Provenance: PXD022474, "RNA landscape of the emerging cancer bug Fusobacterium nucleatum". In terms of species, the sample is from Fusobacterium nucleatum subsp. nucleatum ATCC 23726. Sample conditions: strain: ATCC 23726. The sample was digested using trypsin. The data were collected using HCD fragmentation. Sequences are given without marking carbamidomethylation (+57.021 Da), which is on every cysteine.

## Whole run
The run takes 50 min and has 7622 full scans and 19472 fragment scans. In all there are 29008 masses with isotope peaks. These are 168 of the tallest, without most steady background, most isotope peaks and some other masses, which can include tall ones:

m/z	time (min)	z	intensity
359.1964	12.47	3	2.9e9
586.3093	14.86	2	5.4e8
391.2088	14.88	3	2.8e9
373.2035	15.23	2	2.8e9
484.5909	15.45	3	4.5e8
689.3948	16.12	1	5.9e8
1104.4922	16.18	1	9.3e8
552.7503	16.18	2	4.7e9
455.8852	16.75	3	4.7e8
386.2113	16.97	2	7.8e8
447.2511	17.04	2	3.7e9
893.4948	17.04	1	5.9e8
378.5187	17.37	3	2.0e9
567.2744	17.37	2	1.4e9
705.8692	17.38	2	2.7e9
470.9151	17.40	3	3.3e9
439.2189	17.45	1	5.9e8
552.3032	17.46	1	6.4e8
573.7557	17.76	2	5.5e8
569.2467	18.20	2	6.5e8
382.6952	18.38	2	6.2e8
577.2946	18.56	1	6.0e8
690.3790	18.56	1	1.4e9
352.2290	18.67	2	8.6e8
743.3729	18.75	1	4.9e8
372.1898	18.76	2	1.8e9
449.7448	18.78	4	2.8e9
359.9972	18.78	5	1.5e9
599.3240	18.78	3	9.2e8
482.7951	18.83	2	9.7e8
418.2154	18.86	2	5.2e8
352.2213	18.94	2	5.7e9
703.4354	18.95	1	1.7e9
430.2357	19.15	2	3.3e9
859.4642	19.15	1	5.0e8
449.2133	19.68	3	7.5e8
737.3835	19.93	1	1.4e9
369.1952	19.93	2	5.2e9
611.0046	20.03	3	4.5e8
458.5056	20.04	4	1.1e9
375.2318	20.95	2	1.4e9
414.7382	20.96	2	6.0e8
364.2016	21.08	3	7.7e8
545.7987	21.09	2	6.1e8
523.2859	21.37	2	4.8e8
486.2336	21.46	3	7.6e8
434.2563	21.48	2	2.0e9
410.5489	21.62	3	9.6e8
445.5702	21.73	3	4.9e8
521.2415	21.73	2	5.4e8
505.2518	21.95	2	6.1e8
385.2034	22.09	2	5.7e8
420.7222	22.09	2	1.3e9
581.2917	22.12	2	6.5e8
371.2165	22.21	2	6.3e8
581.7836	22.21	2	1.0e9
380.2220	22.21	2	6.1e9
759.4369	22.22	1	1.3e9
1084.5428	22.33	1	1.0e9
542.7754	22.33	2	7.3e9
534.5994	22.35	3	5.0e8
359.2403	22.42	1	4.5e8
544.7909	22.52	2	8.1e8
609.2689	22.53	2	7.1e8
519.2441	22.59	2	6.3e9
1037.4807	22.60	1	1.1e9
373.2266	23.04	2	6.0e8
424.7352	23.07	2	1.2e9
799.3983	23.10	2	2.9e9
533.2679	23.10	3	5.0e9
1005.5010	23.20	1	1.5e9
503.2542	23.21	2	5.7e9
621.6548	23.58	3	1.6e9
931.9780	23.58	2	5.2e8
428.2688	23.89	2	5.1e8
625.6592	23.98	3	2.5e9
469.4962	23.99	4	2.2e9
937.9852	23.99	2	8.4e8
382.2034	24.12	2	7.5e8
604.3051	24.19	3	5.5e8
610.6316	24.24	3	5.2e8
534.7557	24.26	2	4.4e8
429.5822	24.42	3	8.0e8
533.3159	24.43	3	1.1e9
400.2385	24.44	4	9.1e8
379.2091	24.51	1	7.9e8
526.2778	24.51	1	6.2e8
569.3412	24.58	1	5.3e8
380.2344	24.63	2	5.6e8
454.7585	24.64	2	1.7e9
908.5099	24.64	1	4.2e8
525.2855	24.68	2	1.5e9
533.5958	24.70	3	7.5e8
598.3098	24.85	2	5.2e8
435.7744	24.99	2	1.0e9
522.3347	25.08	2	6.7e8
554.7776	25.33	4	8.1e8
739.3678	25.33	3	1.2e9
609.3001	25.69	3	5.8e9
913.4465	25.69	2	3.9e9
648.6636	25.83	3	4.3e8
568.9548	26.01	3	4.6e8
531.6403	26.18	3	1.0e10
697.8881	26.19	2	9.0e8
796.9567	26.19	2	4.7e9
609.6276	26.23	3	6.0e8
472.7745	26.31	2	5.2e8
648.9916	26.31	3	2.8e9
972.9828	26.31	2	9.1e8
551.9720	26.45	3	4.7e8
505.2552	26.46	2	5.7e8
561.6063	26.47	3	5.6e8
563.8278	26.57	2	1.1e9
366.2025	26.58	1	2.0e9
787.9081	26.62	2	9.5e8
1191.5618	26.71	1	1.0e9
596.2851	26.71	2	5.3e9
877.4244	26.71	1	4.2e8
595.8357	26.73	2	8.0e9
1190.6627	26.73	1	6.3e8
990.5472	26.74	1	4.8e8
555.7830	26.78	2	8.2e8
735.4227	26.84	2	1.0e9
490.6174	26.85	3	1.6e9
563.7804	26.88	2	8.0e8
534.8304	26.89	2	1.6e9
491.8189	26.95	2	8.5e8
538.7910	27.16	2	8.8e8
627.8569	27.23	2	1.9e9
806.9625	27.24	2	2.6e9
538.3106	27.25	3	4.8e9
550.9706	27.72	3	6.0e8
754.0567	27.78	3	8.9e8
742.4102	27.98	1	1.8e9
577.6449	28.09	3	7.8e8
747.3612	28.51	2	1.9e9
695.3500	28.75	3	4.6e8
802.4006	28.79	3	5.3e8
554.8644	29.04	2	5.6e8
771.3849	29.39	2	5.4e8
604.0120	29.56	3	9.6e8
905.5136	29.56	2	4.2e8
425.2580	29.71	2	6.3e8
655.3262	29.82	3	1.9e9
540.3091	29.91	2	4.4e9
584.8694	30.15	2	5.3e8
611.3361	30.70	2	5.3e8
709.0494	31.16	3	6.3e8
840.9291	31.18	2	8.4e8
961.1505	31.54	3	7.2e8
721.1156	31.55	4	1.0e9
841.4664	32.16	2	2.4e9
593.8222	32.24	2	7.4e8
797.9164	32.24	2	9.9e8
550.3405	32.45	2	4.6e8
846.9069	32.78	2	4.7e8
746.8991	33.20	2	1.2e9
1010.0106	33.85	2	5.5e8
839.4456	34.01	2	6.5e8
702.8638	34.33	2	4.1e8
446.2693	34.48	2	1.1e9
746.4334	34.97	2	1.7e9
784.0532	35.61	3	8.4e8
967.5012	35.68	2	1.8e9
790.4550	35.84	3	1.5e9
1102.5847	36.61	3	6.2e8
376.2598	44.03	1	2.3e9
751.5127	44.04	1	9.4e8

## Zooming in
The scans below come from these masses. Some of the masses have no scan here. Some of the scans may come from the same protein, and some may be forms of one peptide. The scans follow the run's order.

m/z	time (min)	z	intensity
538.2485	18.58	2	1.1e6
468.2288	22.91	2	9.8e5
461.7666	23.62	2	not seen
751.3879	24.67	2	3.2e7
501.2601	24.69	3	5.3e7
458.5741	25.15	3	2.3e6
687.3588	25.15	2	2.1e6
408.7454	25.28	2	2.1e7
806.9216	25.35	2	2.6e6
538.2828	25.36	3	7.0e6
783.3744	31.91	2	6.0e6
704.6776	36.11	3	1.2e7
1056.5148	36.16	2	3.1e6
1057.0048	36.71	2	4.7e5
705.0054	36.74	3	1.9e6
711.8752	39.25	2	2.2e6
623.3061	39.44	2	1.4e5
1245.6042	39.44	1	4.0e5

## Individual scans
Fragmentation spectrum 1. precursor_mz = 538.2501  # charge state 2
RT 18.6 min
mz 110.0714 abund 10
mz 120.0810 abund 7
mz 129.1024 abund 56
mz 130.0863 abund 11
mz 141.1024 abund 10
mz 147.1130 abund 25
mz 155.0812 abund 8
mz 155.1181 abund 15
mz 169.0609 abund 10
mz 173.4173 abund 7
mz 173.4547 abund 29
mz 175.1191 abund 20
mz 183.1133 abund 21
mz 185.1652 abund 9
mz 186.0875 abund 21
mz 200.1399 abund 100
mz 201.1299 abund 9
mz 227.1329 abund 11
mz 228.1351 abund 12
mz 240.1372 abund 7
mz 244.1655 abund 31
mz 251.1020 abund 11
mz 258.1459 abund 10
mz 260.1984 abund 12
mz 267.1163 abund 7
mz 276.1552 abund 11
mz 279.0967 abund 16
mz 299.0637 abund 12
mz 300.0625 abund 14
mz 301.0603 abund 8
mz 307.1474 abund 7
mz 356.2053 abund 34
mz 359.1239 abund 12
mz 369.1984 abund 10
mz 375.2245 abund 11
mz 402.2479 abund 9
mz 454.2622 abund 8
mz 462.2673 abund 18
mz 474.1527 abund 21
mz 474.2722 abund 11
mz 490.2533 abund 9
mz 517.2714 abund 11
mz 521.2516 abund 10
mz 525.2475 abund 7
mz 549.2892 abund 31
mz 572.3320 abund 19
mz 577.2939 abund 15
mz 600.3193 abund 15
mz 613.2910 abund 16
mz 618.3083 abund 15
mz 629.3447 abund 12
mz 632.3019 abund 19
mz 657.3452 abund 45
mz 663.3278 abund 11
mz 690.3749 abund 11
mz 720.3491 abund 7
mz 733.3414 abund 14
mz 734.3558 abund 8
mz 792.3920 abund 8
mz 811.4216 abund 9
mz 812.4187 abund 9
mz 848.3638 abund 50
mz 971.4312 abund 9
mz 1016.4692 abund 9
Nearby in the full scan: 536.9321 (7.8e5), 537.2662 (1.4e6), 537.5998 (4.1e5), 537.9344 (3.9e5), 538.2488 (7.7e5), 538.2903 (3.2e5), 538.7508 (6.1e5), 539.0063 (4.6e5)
Leading candidate: NIDDQDVEK (confidence 99%)
Fragment matches:
* 129.10 = y1-H2O
* 130.09 = y1-NH3
* 147.11 = y1
* 200.14 = a2
* 228.14 = b2
* 258.15 = y2-H2O
* 276.16 = y2
* 375.22 = y3
* 490.25 = y4
* 618.31 = y5
* 733.34 = y6
* 848.36 = y7

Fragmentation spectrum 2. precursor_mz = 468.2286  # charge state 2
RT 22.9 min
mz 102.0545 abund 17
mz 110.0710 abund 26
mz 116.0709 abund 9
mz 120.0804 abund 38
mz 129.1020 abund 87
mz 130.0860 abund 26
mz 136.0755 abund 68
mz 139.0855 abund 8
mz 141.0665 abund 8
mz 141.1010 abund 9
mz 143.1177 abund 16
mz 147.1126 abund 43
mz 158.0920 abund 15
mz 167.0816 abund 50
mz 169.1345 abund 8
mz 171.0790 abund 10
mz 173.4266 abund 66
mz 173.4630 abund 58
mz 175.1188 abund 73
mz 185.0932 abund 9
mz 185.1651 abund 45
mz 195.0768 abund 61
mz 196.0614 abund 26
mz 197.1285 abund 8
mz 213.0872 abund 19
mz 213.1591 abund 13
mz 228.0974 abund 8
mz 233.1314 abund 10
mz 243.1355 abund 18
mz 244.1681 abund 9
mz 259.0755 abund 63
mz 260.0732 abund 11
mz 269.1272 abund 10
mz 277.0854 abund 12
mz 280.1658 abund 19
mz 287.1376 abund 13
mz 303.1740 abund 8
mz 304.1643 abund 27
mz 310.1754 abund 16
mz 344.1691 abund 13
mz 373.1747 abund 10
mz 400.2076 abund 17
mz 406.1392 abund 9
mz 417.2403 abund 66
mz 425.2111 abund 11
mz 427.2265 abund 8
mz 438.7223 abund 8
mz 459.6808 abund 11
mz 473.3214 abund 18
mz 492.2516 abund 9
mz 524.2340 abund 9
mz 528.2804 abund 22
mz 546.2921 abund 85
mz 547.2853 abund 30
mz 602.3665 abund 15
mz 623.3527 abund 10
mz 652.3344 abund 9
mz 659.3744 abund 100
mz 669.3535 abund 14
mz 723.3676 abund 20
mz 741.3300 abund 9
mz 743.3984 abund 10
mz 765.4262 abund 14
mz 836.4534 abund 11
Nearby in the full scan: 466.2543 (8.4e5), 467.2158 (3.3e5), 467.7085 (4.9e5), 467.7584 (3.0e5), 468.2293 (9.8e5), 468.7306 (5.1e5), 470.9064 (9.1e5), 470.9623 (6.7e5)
Leading candidate: EM[+15.9949]IELER (confidence 99%)
Fragment matches:
* 102.05 = a1
* 158.09 = y1-NH3
* 175.12 = y1
* 213.09 = b2-CH4SO
* 259.08 = b2-H2O
* 277.09 = b2
* 287.14 = y2-NH3
* 304.16 = y2
* 417.24 = y3
* 528.28 = y4-H2O
* 546.29 = y4
* 659.37 = y5

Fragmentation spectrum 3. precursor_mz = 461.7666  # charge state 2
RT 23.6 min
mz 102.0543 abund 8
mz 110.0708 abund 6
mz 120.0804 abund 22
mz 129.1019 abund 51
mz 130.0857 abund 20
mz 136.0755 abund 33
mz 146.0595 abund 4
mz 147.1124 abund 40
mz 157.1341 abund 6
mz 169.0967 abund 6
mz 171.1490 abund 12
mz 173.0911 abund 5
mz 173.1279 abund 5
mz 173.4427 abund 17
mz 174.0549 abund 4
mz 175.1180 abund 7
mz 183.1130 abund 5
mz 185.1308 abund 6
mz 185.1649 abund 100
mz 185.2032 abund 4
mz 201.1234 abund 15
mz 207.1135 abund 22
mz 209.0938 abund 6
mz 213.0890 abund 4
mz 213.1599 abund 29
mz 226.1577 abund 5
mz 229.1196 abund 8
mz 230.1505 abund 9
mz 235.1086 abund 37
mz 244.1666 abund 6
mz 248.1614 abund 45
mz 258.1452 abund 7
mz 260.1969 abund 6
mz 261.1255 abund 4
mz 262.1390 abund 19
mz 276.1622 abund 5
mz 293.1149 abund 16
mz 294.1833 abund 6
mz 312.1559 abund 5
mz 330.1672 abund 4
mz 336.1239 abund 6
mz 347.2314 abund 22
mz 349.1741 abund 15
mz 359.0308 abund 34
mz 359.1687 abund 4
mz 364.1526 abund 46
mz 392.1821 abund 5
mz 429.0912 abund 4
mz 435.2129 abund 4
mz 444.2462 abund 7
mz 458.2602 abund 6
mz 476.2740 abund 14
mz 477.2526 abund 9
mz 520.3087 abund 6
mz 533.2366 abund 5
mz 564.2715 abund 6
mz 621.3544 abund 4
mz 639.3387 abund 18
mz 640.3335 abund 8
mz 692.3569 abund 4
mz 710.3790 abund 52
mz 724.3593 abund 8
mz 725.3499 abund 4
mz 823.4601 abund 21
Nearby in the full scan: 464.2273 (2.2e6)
Leading candidate: VLAYEVTK (confidence 99%)
Fragment matches:
* 102.05 = imm(E)
* 129.10 = y1-H2O
* 130.09 = y1-NH3
* 136.08 = imm(Y)
* 147.11 = y1
* 157.13 = int(LA-CO)
* 173.13 = int(VT-CO)
* 183.11 = int(VT-H2O)
* 185.13 = int(LA)
* 185.16 = a2
* 201.12 = int(VT)
* 207.11 = int(AY-CO)
* 213.16 = b2
* 229.12 = int(EV)
* 230.15 = y2-H2O
* 235.11 = int(AY)
* 248.16 = y2
* 293.11 = int(YE)
* 312.16 = int(EVT-H2O)
* 330.17 = int(EVT)
* 347.23 = y3
* 364.15 = int(AYE)
* 392.18 = int(YEV)
* 458.26 = y4-H2O
* 476.27 = y4
* 639.34 = y5
* 692.36 = y6-H2O
* 710.38 = y6
* 823.46 = y7

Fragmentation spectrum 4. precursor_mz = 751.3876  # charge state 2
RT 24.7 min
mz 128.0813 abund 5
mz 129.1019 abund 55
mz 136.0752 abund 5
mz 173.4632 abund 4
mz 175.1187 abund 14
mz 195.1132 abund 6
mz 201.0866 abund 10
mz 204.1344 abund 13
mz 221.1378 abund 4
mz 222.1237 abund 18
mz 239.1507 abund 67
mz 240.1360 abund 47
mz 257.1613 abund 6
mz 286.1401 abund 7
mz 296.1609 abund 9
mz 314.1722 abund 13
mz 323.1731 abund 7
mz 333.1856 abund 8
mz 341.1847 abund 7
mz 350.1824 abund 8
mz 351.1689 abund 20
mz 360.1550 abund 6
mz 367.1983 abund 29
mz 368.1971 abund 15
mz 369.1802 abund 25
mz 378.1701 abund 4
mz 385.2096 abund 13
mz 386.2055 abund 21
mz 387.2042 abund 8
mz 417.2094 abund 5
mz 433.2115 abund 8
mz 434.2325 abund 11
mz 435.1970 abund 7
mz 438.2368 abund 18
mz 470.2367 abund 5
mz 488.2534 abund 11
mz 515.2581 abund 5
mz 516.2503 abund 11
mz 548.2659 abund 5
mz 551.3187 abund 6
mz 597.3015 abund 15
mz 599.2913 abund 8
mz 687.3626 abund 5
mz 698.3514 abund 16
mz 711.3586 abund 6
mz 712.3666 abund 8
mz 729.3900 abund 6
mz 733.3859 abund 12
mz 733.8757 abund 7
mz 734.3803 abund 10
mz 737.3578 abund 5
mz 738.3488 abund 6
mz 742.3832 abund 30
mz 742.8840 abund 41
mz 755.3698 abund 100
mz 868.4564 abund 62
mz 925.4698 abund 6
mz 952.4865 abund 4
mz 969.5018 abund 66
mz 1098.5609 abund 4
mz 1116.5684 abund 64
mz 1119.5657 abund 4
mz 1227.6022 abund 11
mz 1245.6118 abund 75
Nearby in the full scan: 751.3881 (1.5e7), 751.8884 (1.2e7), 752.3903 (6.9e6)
Leading candidate: QKEFTLGTYTGTR (confidence 99%)
Fragment matches:
* 136.08 = imm(Y)
* 175.12 = y1
* 239.15 = b2-H2O
* 240.14 = b2-NH3
* 257.16 = b2
* 333.19 = y3
* 368.20 = b3-H2O
* 369.18 = b3-NH3
* 386.21 = b3
* 417.21 = y4-NH3
* 434.23 = y4
* 515.26 = b4-H2O
* 516.25 = b4-NH3
* 597.30 = y5
* 687.36 = y12++
* 698.35 = y6
* 729.39 = b6-H2O
* 737.36 = y7-H2O
* 738.35 = y7-NH3
* 742.38 = p-H2O++
* 742.88 = p-NH3++
* 755.37 = y7
* 868.46 = y8
* 952.49 = y9-NH3
* 969.50 = y9
* 1098.56 = y10-H2O
* 1116.57 = y10
* 1227.60 = y11-H2O
* 1245.61 = y11

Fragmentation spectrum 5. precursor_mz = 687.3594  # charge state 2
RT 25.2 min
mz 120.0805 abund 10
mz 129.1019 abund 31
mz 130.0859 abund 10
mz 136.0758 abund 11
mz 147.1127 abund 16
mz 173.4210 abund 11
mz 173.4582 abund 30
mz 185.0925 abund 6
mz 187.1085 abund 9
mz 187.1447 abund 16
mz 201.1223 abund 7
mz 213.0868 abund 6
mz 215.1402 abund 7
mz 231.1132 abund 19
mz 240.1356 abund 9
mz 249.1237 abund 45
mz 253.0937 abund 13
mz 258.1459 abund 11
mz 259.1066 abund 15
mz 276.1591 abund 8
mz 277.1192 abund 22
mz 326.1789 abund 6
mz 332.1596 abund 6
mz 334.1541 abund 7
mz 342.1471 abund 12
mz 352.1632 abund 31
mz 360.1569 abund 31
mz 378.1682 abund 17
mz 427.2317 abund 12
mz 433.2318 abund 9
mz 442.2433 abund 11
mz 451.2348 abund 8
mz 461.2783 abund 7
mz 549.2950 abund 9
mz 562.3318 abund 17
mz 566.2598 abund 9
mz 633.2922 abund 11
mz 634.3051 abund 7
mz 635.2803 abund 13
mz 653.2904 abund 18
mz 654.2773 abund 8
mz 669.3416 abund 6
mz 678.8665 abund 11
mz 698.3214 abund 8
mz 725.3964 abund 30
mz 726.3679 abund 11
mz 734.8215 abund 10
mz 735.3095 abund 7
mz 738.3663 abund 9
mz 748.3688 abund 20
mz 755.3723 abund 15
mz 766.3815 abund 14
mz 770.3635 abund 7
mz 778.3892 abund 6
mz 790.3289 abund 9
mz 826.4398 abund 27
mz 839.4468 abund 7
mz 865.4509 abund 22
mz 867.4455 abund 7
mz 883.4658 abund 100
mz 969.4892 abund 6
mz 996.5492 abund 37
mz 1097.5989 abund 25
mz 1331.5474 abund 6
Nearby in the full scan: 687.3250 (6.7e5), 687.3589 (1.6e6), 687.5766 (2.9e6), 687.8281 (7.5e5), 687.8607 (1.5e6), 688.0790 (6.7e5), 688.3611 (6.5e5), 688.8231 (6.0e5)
Leading candidate: EFTLGTYTGTRK (confidence 99%)
Fragment matches:
* 120.08 = imm(F)
* 129.10 = y1-H2O
* 130.09 = y1-NH3
* 136.08 = imm(Y)
* 147.11 = y1
* 187.14 = int(TL-CO)
* 215.14 = int(TL)
* 249.12 = a2
* 259.11 = b2-H2O
* 277.12 = b2
* 360.16 = b3-H2O
* 378.17 = b3
* 433.23 = y8-H2O++
* 442.24 = y8++
* 461.28 = y4
* 549.30 = y10++
* 562.33 = y5
* 725.40 = y6
* 826.44 = y7
* 865.45 = y8-H2O
* 883.47 = y8
* 996.55 = y9
* 1097.60 = y10

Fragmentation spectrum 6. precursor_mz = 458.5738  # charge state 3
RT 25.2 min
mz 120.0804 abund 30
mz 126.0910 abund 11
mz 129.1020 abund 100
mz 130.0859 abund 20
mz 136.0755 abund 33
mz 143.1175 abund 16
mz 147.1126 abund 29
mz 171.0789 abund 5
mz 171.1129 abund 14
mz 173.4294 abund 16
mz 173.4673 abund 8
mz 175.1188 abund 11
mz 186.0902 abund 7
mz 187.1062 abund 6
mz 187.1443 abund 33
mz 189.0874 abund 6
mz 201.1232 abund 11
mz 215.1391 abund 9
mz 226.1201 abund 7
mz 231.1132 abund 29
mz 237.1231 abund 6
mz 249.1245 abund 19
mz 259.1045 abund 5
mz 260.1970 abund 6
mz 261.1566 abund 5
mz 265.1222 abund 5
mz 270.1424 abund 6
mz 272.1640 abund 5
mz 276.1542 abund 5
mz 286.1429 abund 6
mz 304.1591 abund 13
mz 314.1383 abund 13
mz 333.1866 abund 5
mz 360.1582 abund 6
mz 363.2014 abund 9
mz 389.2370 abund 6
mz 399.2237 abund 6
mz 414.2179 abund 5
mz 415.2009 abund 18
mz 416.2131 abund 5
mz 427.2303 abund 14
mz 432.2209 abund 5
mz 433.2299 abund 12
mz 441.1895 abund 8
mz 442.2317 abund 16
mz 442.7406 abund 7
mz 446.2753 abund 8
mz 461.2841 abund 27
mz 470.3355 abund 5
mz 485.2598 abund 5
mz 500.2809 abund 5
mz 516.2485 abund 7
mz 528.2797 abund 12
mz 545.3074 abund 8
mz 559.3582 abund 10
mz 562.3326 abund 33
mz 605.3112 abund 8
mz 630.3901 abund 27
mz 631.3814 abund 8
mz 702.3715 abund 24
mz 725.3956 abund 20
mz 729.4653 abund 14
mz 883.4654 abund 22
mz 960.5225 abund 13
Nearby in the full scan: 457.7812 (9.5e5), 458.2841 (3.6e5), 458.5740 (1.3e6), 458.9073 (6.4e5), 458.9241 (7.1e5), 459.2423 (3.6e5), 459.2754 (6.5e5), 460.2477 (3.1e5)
The same neutral mass as scan 5, at another charge and at about the same time. Recurring here: scan 5's y1, y4, y5, y6, y8 and y8++.
Leading candidate: EFTLGTYTGTRK (confidence 90%)
Fragment matches:
* 120.08 = imm(F)
* 129.10 = y1-H2O
* 130.09 = y1-NH3
* 136.08 = imm(Y)
* 147.11 = y1
* 249.12 = a2
* 360.16 = b3-H2O
* 363.20 = y6++
* 433.23 = y8-H2O++
* 442.23 = y8++
* 461.28 = y4
* 545.31 = y5-NH3
* 562.33 = y5
* 725.40 = y6
* 883.47 = y8

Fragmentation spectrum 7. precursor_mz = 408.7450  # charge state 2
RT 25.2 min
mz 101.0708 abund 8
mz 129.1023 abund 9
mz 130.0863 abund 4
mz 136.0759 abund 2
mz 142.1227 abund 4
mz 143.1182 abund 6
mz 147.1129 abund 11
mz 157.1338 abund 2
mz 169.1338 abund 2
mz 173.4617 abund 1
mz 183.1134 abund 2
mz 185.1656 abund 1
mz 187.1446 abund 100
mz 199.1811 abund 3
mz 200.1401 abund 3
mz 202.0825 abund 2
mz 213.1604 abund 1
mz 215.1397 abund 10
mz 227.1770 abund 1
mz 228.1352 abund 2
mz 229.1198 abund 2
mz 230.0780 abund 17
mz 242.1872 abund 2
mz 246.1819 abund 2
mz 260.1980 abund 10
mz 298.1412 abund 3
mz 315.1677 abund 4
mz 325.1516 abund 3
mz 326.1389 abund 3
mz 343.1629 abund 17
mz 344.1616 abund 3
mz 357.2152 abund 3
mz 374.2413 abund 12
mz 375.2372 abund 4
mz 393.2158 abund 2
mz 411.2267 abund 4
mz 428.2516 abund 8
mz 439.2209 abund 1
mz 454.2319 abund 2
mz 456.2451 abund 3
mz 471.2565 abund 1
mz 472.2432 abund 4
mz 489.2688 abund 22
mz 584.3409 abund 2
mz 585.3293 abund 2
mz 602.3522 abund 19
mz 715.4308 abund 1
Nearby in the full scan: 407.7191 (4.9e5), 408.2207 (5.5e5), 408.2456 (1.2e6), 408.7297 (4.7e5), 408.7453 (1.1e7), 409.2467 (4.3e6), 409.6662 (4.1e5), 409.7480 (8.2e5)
Leading candidate: TIIDNLK (confidence 98%)
Fragment matches:
* 129.10 = y1-H2O
* 130.09 = y1-NH3
* 147.11 = y1
* 187.14 = a2
* 199.18 = int(II-CO)
* 200.14 = int(NL-CO)
* 202.08 = int(DN-CO)
* 215.14 = b2
* 227.18 = int(II)
* 228.14 = int(NL)
* 229.12 = int(ID)
* 230.08 = int(DN)
* 242.19 = y2-H2O
* 260.20 = y2
* 343.16 = int(IDN)
* 357.22 = y3-NH3
* 374.24 = y3
* 456.25 = int(IIDN)
* 471.26 = y4-H2O
* 472.24 = y4-NH3
* 489.27 = y4
* 584.34 = y5-H2O
* 585.33 = y5-NH3
* 602.35 = y5
* 715.43 = y6

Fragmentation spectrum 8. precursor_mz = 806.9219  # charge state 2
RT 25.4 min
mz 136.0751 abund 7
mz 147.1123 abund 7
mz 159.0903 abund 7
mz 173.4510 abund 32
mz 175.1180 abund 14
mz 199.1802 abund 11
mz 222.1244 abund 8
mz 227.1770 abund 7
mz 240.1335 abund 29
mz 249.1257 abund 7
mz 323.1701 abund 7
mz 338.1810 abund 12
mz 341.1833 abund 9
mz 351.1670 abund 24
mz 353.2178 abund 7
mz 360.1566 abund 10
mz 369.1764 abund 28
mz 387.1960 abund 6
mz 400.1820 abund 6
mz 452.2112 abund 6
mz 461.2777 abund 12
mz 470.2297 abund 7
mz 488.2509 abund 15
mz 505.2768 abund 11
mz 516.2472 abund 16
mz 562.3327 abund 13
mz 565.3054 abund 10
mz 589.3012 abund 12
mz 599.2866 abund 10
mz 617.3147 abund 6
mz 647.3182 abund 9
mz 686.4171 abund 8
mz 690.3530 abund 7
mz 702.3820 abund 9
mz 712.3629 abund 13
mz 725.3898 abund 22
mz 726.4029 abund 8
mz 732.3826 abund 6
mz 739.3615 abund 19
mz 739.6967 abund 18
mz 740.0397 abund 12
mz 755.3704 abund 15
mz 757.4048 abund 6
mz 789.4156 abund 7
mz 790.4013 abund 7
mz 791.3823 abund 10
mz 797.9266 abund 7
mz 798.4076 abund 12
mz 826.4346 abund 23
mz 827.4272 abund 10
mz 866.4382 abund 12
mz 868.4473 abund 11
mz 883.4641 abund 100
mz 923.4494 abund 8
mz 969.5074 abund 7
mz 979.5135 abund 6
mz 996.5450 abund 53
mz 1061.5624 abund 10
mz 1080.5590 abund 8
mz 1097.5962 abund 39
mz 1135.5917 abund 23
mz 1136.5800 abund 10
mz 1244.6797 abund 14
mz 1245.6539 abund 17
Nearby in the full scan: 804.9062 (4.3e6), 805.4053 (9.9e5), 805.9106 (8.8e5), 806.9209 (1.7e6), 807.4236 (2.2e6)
Relative to scan 5, the neutral mass is about 239.12 Da heavier. Recurring here: scan 5's y1, y4, y5, y6, y7, y8, y9 and y10. Moved by the same mass: scan 5's b2 to 516.25 (b4 here).
Leading candidate: [-17.0265]-QKEFTLGTYTGTRK (confidence 99%)
Fragment matches:
* 136.08 = imm(Y)
* 147.11 = y1
* 222.12 = b2-H2O
* 240.13 = b2
* 341.18 = a3
* 351.17 = b3-H2O
* 369.18 = b3
* 461.28 = y4
* 488.25 = a4
* 516.25 = b4
* 562.33 = y5
* 599.29 = b5-H2O
* 712.36 = b6-H2O
* 725.39 = y6
* 797.93 = p-H2O++
* 798.41 = p-NH3++
* 826.43 = y7
* 866.44 = y8-NH3
* 883.46 = y8
* 979.51 = y9-NH3
* 996.55 = y9
* 1080.56 = y10-NH3
* 1097.60 = y10
* 1244.68 = y11

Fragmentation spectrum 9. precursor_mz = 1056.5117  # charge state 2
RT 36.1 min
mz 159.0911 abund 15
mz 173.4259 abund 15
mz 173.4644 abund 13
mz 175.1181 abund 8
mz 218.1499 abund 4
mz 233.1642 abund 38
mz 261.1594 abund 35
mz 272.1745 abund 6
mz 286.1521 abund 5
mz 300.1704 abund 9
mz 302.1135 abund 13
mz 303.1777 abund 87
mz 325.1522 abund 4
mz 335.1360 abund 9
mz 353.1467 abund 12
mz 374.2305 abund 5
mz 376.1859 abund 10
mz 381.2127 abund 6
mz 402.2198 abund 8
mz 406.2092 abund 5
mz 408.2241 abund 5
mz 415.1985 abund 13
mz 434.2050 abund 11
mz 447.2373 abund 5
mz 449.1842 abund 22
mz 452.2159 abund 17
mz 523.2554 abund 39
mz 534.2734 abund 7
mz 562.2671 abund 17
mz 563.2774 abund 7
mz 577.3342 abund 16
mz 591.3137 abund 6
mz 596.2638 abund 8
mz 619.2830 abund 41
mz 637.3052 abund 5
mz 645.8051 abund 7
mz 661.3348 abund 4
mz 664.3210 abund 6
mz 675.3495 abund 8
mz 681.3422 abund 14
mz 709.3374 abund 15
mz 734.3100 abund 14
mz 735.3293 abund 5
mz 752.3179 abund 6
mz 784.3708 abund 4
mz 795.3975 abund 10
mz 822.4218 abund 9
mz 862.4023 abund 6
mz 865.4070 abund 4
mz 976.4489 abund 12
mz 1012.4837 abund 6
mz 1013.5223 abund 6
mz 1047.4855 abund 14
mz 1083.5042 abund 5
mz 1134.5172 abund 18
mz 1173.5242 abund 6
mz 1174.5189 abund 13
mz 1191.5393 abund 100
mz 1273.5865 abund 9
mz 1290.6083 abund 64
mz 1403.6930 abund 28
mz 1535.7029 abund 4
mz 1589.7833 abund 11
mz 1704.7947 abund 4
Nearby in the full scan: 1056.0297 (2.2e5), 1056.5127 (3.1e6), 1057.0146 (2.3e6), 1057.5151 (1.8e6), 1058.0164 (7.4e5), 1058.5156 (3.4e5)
Leading candidate: FLFDWLVGSANKDSNDQR (confidence 99%)
Fragment matches:
* 159.09 = imm(W)
* 175.12 = y1
* 233.16 = a2
* 261.16 = b2
* 272.17 = int(WL-CO)
* 286.15 = y2-NH3
* 300.17 = int(WL)
* 302.11 = int(DW)
* 303.18 = y2
* 376.19 = int(LFD)
* 408.22 = b3
* 415.20 = int(DWL)
* 449.18 = int(FDW)
* 523.26 = b4
* 562.27 = int(LFDW)
* 596.26 = y11++
* 619.28 = y5
* 645.81 = y12++
* 681.34 = b12-NH3++
* 709.34 = b5
* 734.31 = y6
* 795.40 = y14++
* 822.42 = b6
* 862.40 = y7
* 976.45 = y8
* 1047.49 = y9
* 1134.52 = y10
* 1173.52 = y11-H2O
* 1174.52 = y11-NH3
* 1191.54 = y11
* 1273.59 = y12-NH3
* 1290.61 = y12
* 1403.69 = y13
* 1589.78 = y14
* 1704.79 = y15

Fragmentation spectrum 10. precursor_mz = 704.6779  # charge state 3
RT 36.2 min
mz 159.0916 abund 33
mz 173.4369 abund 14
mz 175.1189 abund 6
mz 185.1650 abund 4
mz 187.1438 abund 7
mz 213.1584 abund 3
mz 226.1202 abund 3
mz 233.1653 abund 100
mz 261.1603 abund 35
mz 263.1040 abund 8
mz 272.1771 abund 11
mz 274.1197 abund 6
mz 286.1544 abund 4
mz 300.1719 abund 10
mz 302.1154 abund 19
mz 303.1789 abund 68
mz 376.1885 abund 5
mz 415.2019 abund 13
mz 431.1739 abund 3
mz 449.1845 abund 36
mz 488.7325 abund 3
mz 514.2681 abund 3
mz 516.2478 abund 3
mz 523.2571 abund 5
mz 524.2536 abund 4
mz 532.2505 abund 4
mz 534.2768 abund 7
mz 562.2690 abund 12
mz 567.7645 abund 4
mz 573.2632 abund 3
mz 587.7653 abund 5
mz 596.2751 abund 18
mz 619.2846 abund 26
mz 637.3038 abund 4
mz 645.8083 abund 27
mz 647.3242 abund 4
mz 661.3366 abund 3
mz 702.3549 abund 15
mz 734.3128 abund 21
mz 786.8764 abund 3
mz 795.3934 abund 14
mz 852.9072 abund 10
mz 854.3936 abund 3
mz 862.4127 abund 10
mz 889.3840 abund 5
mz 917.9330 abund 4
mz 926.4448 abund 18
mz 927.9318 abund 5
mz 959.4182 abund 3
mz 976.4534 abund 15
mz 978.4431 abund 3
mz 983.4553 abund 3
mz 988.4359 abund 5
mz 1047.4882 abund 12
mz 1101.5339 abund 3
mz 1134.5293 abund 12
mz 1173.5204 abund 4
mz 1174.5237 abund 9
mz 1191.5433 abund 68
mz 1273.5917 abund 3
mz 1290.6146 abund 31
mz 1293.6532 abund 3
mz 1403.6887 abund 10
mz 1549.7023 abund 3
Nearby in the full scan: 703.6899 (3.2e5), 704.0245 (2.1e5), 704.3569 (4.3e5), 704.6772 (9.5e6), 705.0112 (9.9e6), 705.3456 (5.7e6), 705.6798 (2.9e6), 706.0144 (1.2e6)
Same neutral mass as scan 9, in a different charge state and at about the same time. Shared peaks include that scan's y9, y10, y11, y11++, y12, y12++, y13 and y14++.
Leading candidate: FLFDWLVGSANKDSNDQR (confidence 99%)
Fragment matches:
* 159.09 = imm(W)
* 175.12 = y1
* 233.17 = a2
* 261.16 = b2
* 263.10 = int(FD)
* 272.18 = int(WL-CO)
* 274.12 = int(DW-CO)
* 286.15 = y2-NH3
* 300.17 = int(WL)
* 302.12 = int(DW)
* 303.18 = y2
* 376.19 = int(LFD)
* 415.20 = int(DWL)
* 449.18 = int(FDW)
* 488.73 = y8++
* 514.27 = int(DWLV)
* 523.26 = b4
* 524.25 = y9++
* 532.25 = y4
* 562.27 = int(LFDW)
* 567.76 = y10++
* 587.77 = y11-NH3++
* 596.28 = y11++
* 619.28 = y5
* 637.30 = y12-NH3++
* 645.81 = y12++
* 702.35 = y13++
* 734.31 = y6
* 786.88 = y14-NH3++
* 795.39 = y14++
* 852.91 = y15++
* 862.41 = y7
* 917.93 = y16-NH3++
* 926.44 = y16++
* 959.42 = y8-NH3
* 976.45 = y8
* 1047.49 = y9
* 1134.53 = y10
* 1173.52 = y11-H2O
* 1174.52 = y11-NH3
* 1191.54 = y11
* 1273.59 = y12-NH3
* 1290.61 = y12
* 1403.69 = y13

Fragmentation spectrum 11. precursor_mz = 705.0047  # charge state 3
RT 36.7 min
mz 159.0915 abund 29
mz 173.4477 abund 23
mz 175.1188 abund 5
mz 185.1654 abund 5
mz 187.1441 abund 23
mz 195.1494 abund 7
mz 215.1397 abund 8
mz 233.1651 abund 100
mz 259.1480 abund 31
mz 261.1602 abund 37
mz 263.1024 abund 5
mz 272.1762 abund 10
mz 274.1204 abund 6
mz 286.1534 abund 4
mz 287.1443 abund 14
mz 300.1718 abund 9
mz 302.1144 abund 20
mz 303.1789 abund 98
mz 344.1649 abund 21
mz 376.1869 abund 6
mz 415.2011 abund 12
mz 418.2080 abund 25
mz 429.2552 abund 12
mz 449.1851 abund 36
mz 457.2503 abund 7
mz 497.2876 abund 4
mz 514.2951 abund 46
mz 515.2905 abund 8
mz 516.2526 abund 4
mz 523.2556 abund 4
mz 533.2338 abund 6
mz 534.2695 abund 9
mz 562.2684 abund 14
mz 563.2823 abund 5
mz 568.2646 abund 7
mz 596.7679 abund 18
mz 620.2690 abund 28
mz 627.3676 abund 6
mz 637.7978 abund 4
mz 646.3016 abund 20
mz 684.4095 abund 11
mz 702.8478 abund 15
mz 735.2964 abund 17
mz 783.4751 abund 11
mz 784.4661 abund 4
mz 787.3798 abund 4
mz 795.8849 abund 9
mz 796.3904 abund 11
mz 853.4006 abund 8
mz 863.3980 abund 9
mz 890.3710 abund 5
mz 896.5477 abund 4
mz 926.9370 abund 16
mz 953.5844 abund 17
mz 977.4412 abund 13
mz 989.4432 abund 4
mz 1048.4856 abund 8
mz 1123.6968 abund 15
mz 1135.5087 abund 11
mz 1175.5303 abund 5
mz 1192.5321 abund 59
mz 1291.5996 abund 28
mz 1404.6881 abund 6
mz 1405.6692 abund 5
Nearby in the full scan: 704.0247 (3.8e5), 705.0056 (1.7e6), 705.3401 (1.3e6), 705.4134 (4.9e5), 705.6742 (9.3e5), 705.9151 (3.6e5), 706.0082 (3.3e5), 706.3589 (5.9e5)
Relative to scan 10, this peptide measures about 0.98 Da heavier. The peaks in common include scan 10's b2, b4, y1 and y2. Moved by the same mass: that scan's y4 to 533.23, y5 to 620.27, y6 to 735.30, y7 to 863.40, y8 to 977.44.
Leading candidate: FLFDWLVGSANKDSN[+0.9840]DQR (confidence 99%)
Fragment matches:
* 159.09 = imm(W)
* 175.12 = y1
* 233.17 = a2
* 261.16 = b2
* 272.18 = int(WL-CO)
* 274.12 = int(DW-CO)
* 286.15 = y2-NH3
* 300.17 = int(WL)
* 302.11 = int(DW)
* 303.18 = y2
* 376.19 = int(LFD)
* 415.20 = int(DWL)
* 418.21 = y3
* 449.19 = int(FDW)
* 523.26 = b4
* 533.23 = y4
* 562.27 = int(LFDW)
* 568.26 = y10++
* 596.77 = y11++
* 620.27 = y5
* 637.80 = y12-NH3++
* 646.30 = y12++
* 702.85 = y13++
* 735.30 = y6
* 787.38 = y14-NH3++
* 795.88 = y14++
* 796.39 = y14++ M+1
* 853.40 = y15++
* 863.40 = y7
* 926.94 = y16++
* 977.44 = y8
* 1048.49 = y9
* 1135.51 = y10
* 1192.53 = y11
* 1291.60 = y12
* 1404.69 = y13

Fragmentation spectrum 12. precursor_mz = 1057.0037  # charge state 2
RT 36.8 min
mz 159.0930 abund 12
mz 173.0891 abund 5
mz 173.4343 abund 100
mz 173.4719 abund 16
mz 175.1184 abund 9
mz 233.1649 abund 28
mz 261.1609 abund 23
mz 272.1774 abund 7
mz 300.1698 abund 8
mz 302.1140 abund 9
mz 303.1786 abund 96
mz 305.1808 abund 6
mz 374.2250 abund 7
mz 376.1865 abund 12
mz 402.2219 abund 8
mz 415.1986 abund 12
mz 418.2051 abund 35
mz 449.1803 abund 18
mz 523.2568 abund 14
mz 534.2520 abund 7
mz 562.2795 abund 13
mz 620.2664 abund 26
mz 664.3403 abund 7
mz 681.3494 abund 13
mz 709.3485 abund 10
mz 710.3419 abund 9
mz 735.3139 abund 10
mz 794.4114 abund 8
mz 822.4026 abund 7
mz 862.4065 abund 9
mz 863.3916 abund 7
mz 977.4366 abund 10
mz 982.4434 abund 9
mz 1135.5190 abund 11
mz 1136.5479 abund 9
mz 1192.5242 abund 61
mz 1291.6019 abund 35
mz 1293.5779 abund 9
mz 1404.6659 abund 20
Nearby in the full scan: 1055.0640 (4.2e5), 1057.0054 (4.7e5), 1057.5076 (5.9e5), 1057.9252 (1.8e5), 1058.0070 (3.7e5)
The same neutral mass as scan 11, in a different charge state and at about the same time. Shared peaks include scan 11's y3, y5, y7, y8, y10, y11, y12 and y13.
Leading candidate: FLFDWLVGSANKDSN[+0.9840]DQR (confidence 98%)
Fragment matches:
* 159.09 = imm(W)
* 175.12 = y1
* 233.16 = a2
* 261.16 = b2
* 272.18 = int(WL-CO)
* 300.17 = int(WL)
* 302.11 = int(DW)
* 303.18 = y2
* 376.19 = int(LFD)
* 415.20 = int(DWL)
* 418.21 = y3
* 449.18 = int(FDW)
* 523.26 = b4
* 620.27 = y5
* 681.35 = b12-NH3++
* 709.35 = b5
* 863.39 = y7
* 977.44 = y8
* 1135.52 = y10
* 1192.52 = y11
* 1291.60 = y12
* 1404.67 = y13

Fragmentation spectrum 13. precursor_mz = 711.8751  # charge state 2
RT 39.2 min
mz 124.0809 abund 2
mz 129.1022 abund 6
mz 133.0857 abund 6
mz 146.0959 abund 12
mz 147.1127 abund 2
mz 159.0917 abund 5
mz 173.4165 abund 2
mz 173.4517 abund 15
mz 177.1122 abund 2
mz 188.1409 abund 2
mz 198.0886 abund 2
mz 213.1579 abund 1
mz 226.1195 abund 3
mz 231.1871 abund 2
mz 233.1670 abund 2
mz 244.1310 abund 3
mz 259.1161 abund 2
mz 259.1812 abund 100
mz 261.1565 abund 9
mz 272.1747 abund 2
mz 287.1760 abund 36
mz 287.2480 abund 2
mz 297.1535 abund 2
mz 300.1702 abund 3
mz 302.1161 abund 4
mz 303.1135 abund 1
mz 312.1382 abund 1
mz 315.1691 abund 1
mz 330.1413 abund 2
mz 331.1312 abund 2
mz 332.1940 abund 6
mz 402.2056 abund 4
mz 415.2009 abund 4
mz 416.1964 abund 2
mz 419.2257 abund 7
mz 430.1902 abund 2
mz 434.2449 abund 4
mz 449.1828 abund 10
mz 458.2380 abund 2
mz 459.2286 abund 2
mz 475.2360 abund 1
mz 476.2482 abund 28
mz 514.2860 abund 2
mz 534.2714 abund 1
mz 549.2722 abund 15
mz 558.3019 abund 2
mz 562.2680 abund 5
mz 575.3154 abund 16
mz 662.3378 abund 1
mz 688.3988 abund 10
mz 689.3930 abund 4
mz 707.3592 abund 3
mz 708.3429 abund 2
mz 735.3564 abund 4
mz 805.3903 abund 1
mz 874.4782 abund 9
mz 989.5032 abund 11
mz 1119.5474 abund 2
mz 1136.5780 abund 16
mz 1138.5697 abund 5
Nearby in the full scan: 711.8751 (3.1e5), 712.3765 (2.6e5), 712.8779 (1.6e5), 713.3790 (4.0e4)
Leading candidate: [+26.0157]-FLFDWLVGSANK (confidence 85%); something else (confidence 15%)
Fragment matches:
* 129.10 = y1-H2O
* 146.10 = a1
* 147.11 = y1
* 159.09 = imm(W)
* 244.13 = y2-NH3
* 259.18 = a2
* 261.16 = y2
* 272.17 = int(WL-CO)
* 287.18 = b2
* 300.17 = int(WL)
* 302.12 = int(DW)
* 315.17 = y3-NH3
* 330.14 = int(GSAN)
* 332.19 = y3
* 415.20 = int(DWL)
* 419.23 = y4
* 434.24 = b3
* 449.18 = int(FDW)
* 458.24 = y5-H2O
* 476.25 = y5
* 549.27 = b4
* 562.27 = int(LFDW)
* 575.32 = y6
* 688.40 = y7
* 707.36 = a5
* 735.36 = b5
* 874.48 = y8
* 989.50 = y9
* 1119.55 = y10-NH3
* 1136.58 = y10

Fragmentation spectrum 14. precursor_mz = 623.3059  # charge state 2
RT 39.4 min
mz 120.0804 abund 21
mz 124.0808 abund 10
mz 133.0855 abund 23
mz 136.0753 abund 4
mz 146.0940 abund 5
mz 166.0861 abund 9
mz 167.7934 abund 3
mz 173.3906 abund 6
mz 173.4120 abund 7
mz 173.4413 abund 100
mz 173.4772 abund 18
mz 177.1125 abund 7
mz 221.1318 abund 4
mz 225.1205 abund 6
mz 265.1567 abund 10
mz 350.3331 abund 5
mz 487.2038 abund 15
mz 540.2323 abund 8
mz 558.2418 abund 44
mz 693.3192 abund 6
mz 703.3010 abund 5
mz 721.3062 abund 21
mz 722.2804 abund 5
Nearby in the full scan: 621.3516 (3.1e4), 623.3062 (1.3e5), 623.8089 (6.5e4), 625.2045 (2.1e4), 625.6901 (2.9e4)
Leading candidate: [+42.0106]-LSEDAYFIVF (confidence 90%)
Fragment matches:
* 120.08 = imm(F)
* 136.08 = imm(Y)
* 166.09 = y1
* 225.12 = b2-H2O
* 265.16 = y2
* 487.20 = b4
* 540.23 = b5-H2O
* 558.24 = b5
* 703.30 = b6-H2O
* 721.31 = b6

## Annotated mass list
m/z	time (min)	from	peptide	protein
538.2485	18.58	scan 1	NIDDQDVEK	tyrS
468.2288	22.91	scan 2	EM[+15.9949]IELER	fabI
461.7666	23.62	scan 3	VLAYEVTK	tyrS
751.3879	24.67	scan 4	QKEFTLGTYTGTR	SH3b domain-containing protein (D5RC10)
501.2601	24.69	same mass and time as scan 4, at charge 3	QKEFTLGTYTGTR	SH3b domain-containing protein (D5RC10)
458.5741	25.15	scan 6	EFTLGTYTGTRK	SH3b domain-containing protein (D5RC10)
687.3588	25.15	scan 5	EFTLGTYTGTRK	SH3b domain-containing protein (D5RC10)
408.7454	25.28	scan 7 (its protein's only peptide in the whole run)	TIIDNLK	Conjugal transfer protein TraG (A0A3P1VNH0) (rests on one peptide)
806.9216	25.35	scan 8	[-17.0265]-QKEFTLGTYTGTRK	SH3b domain-containing protein (D5RC10)
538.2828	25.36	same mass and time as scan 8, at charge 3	[-17.0265]-QKEFTLGTYTGTRK	SH3b domain-containing protein (D5RC10)
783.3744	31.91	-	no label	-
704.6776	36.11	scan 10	FLFDWLVGSANKDSNDQR	SH3b domain-containing protein (D5RC10)
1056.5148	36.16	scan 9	FLFDWLVGSANKDSNDQR	SH3b domain-containing protein (D5RC10)
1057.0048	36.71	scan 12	FLFDWLVGSANKDSN[+0.9840]DQR	SH3b domain-containing protein (D5RC10)
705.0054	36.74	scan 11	FLFDWLVGSANKDSN[+0.9840]DQR	SH3b domain-containing protein (D5RC10)
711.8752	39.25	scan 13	[+26.0157]-FLFDWLVGSANK	SH3b domain-containing protein (D5RC10)
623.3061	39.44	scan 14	[+42.0106]-LSEDAYFIVF	SH3b domain-containing protein (D5RC10)
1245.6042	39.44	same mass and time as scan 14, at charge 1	[+42.0106]-LSEDAYFIVF	SH3b domain-containing protein (D5RC10)

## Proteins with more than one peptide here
- Scans 1 and 3: 2 peptides of Tyrosine--tRNA ligase (tyrS, Q8RH57). These scans cover residues 259-267 and 297-304 of its 406 residues.
- Scans 4, 5, 6, 8, 9, 10, 11, 12, 13 and 14: 6 peptides of SH3b domain-containing protein (HMPREF0397_0745, D5RC10). These scans cover residues 349-362 and 373-400 of its 400 residues.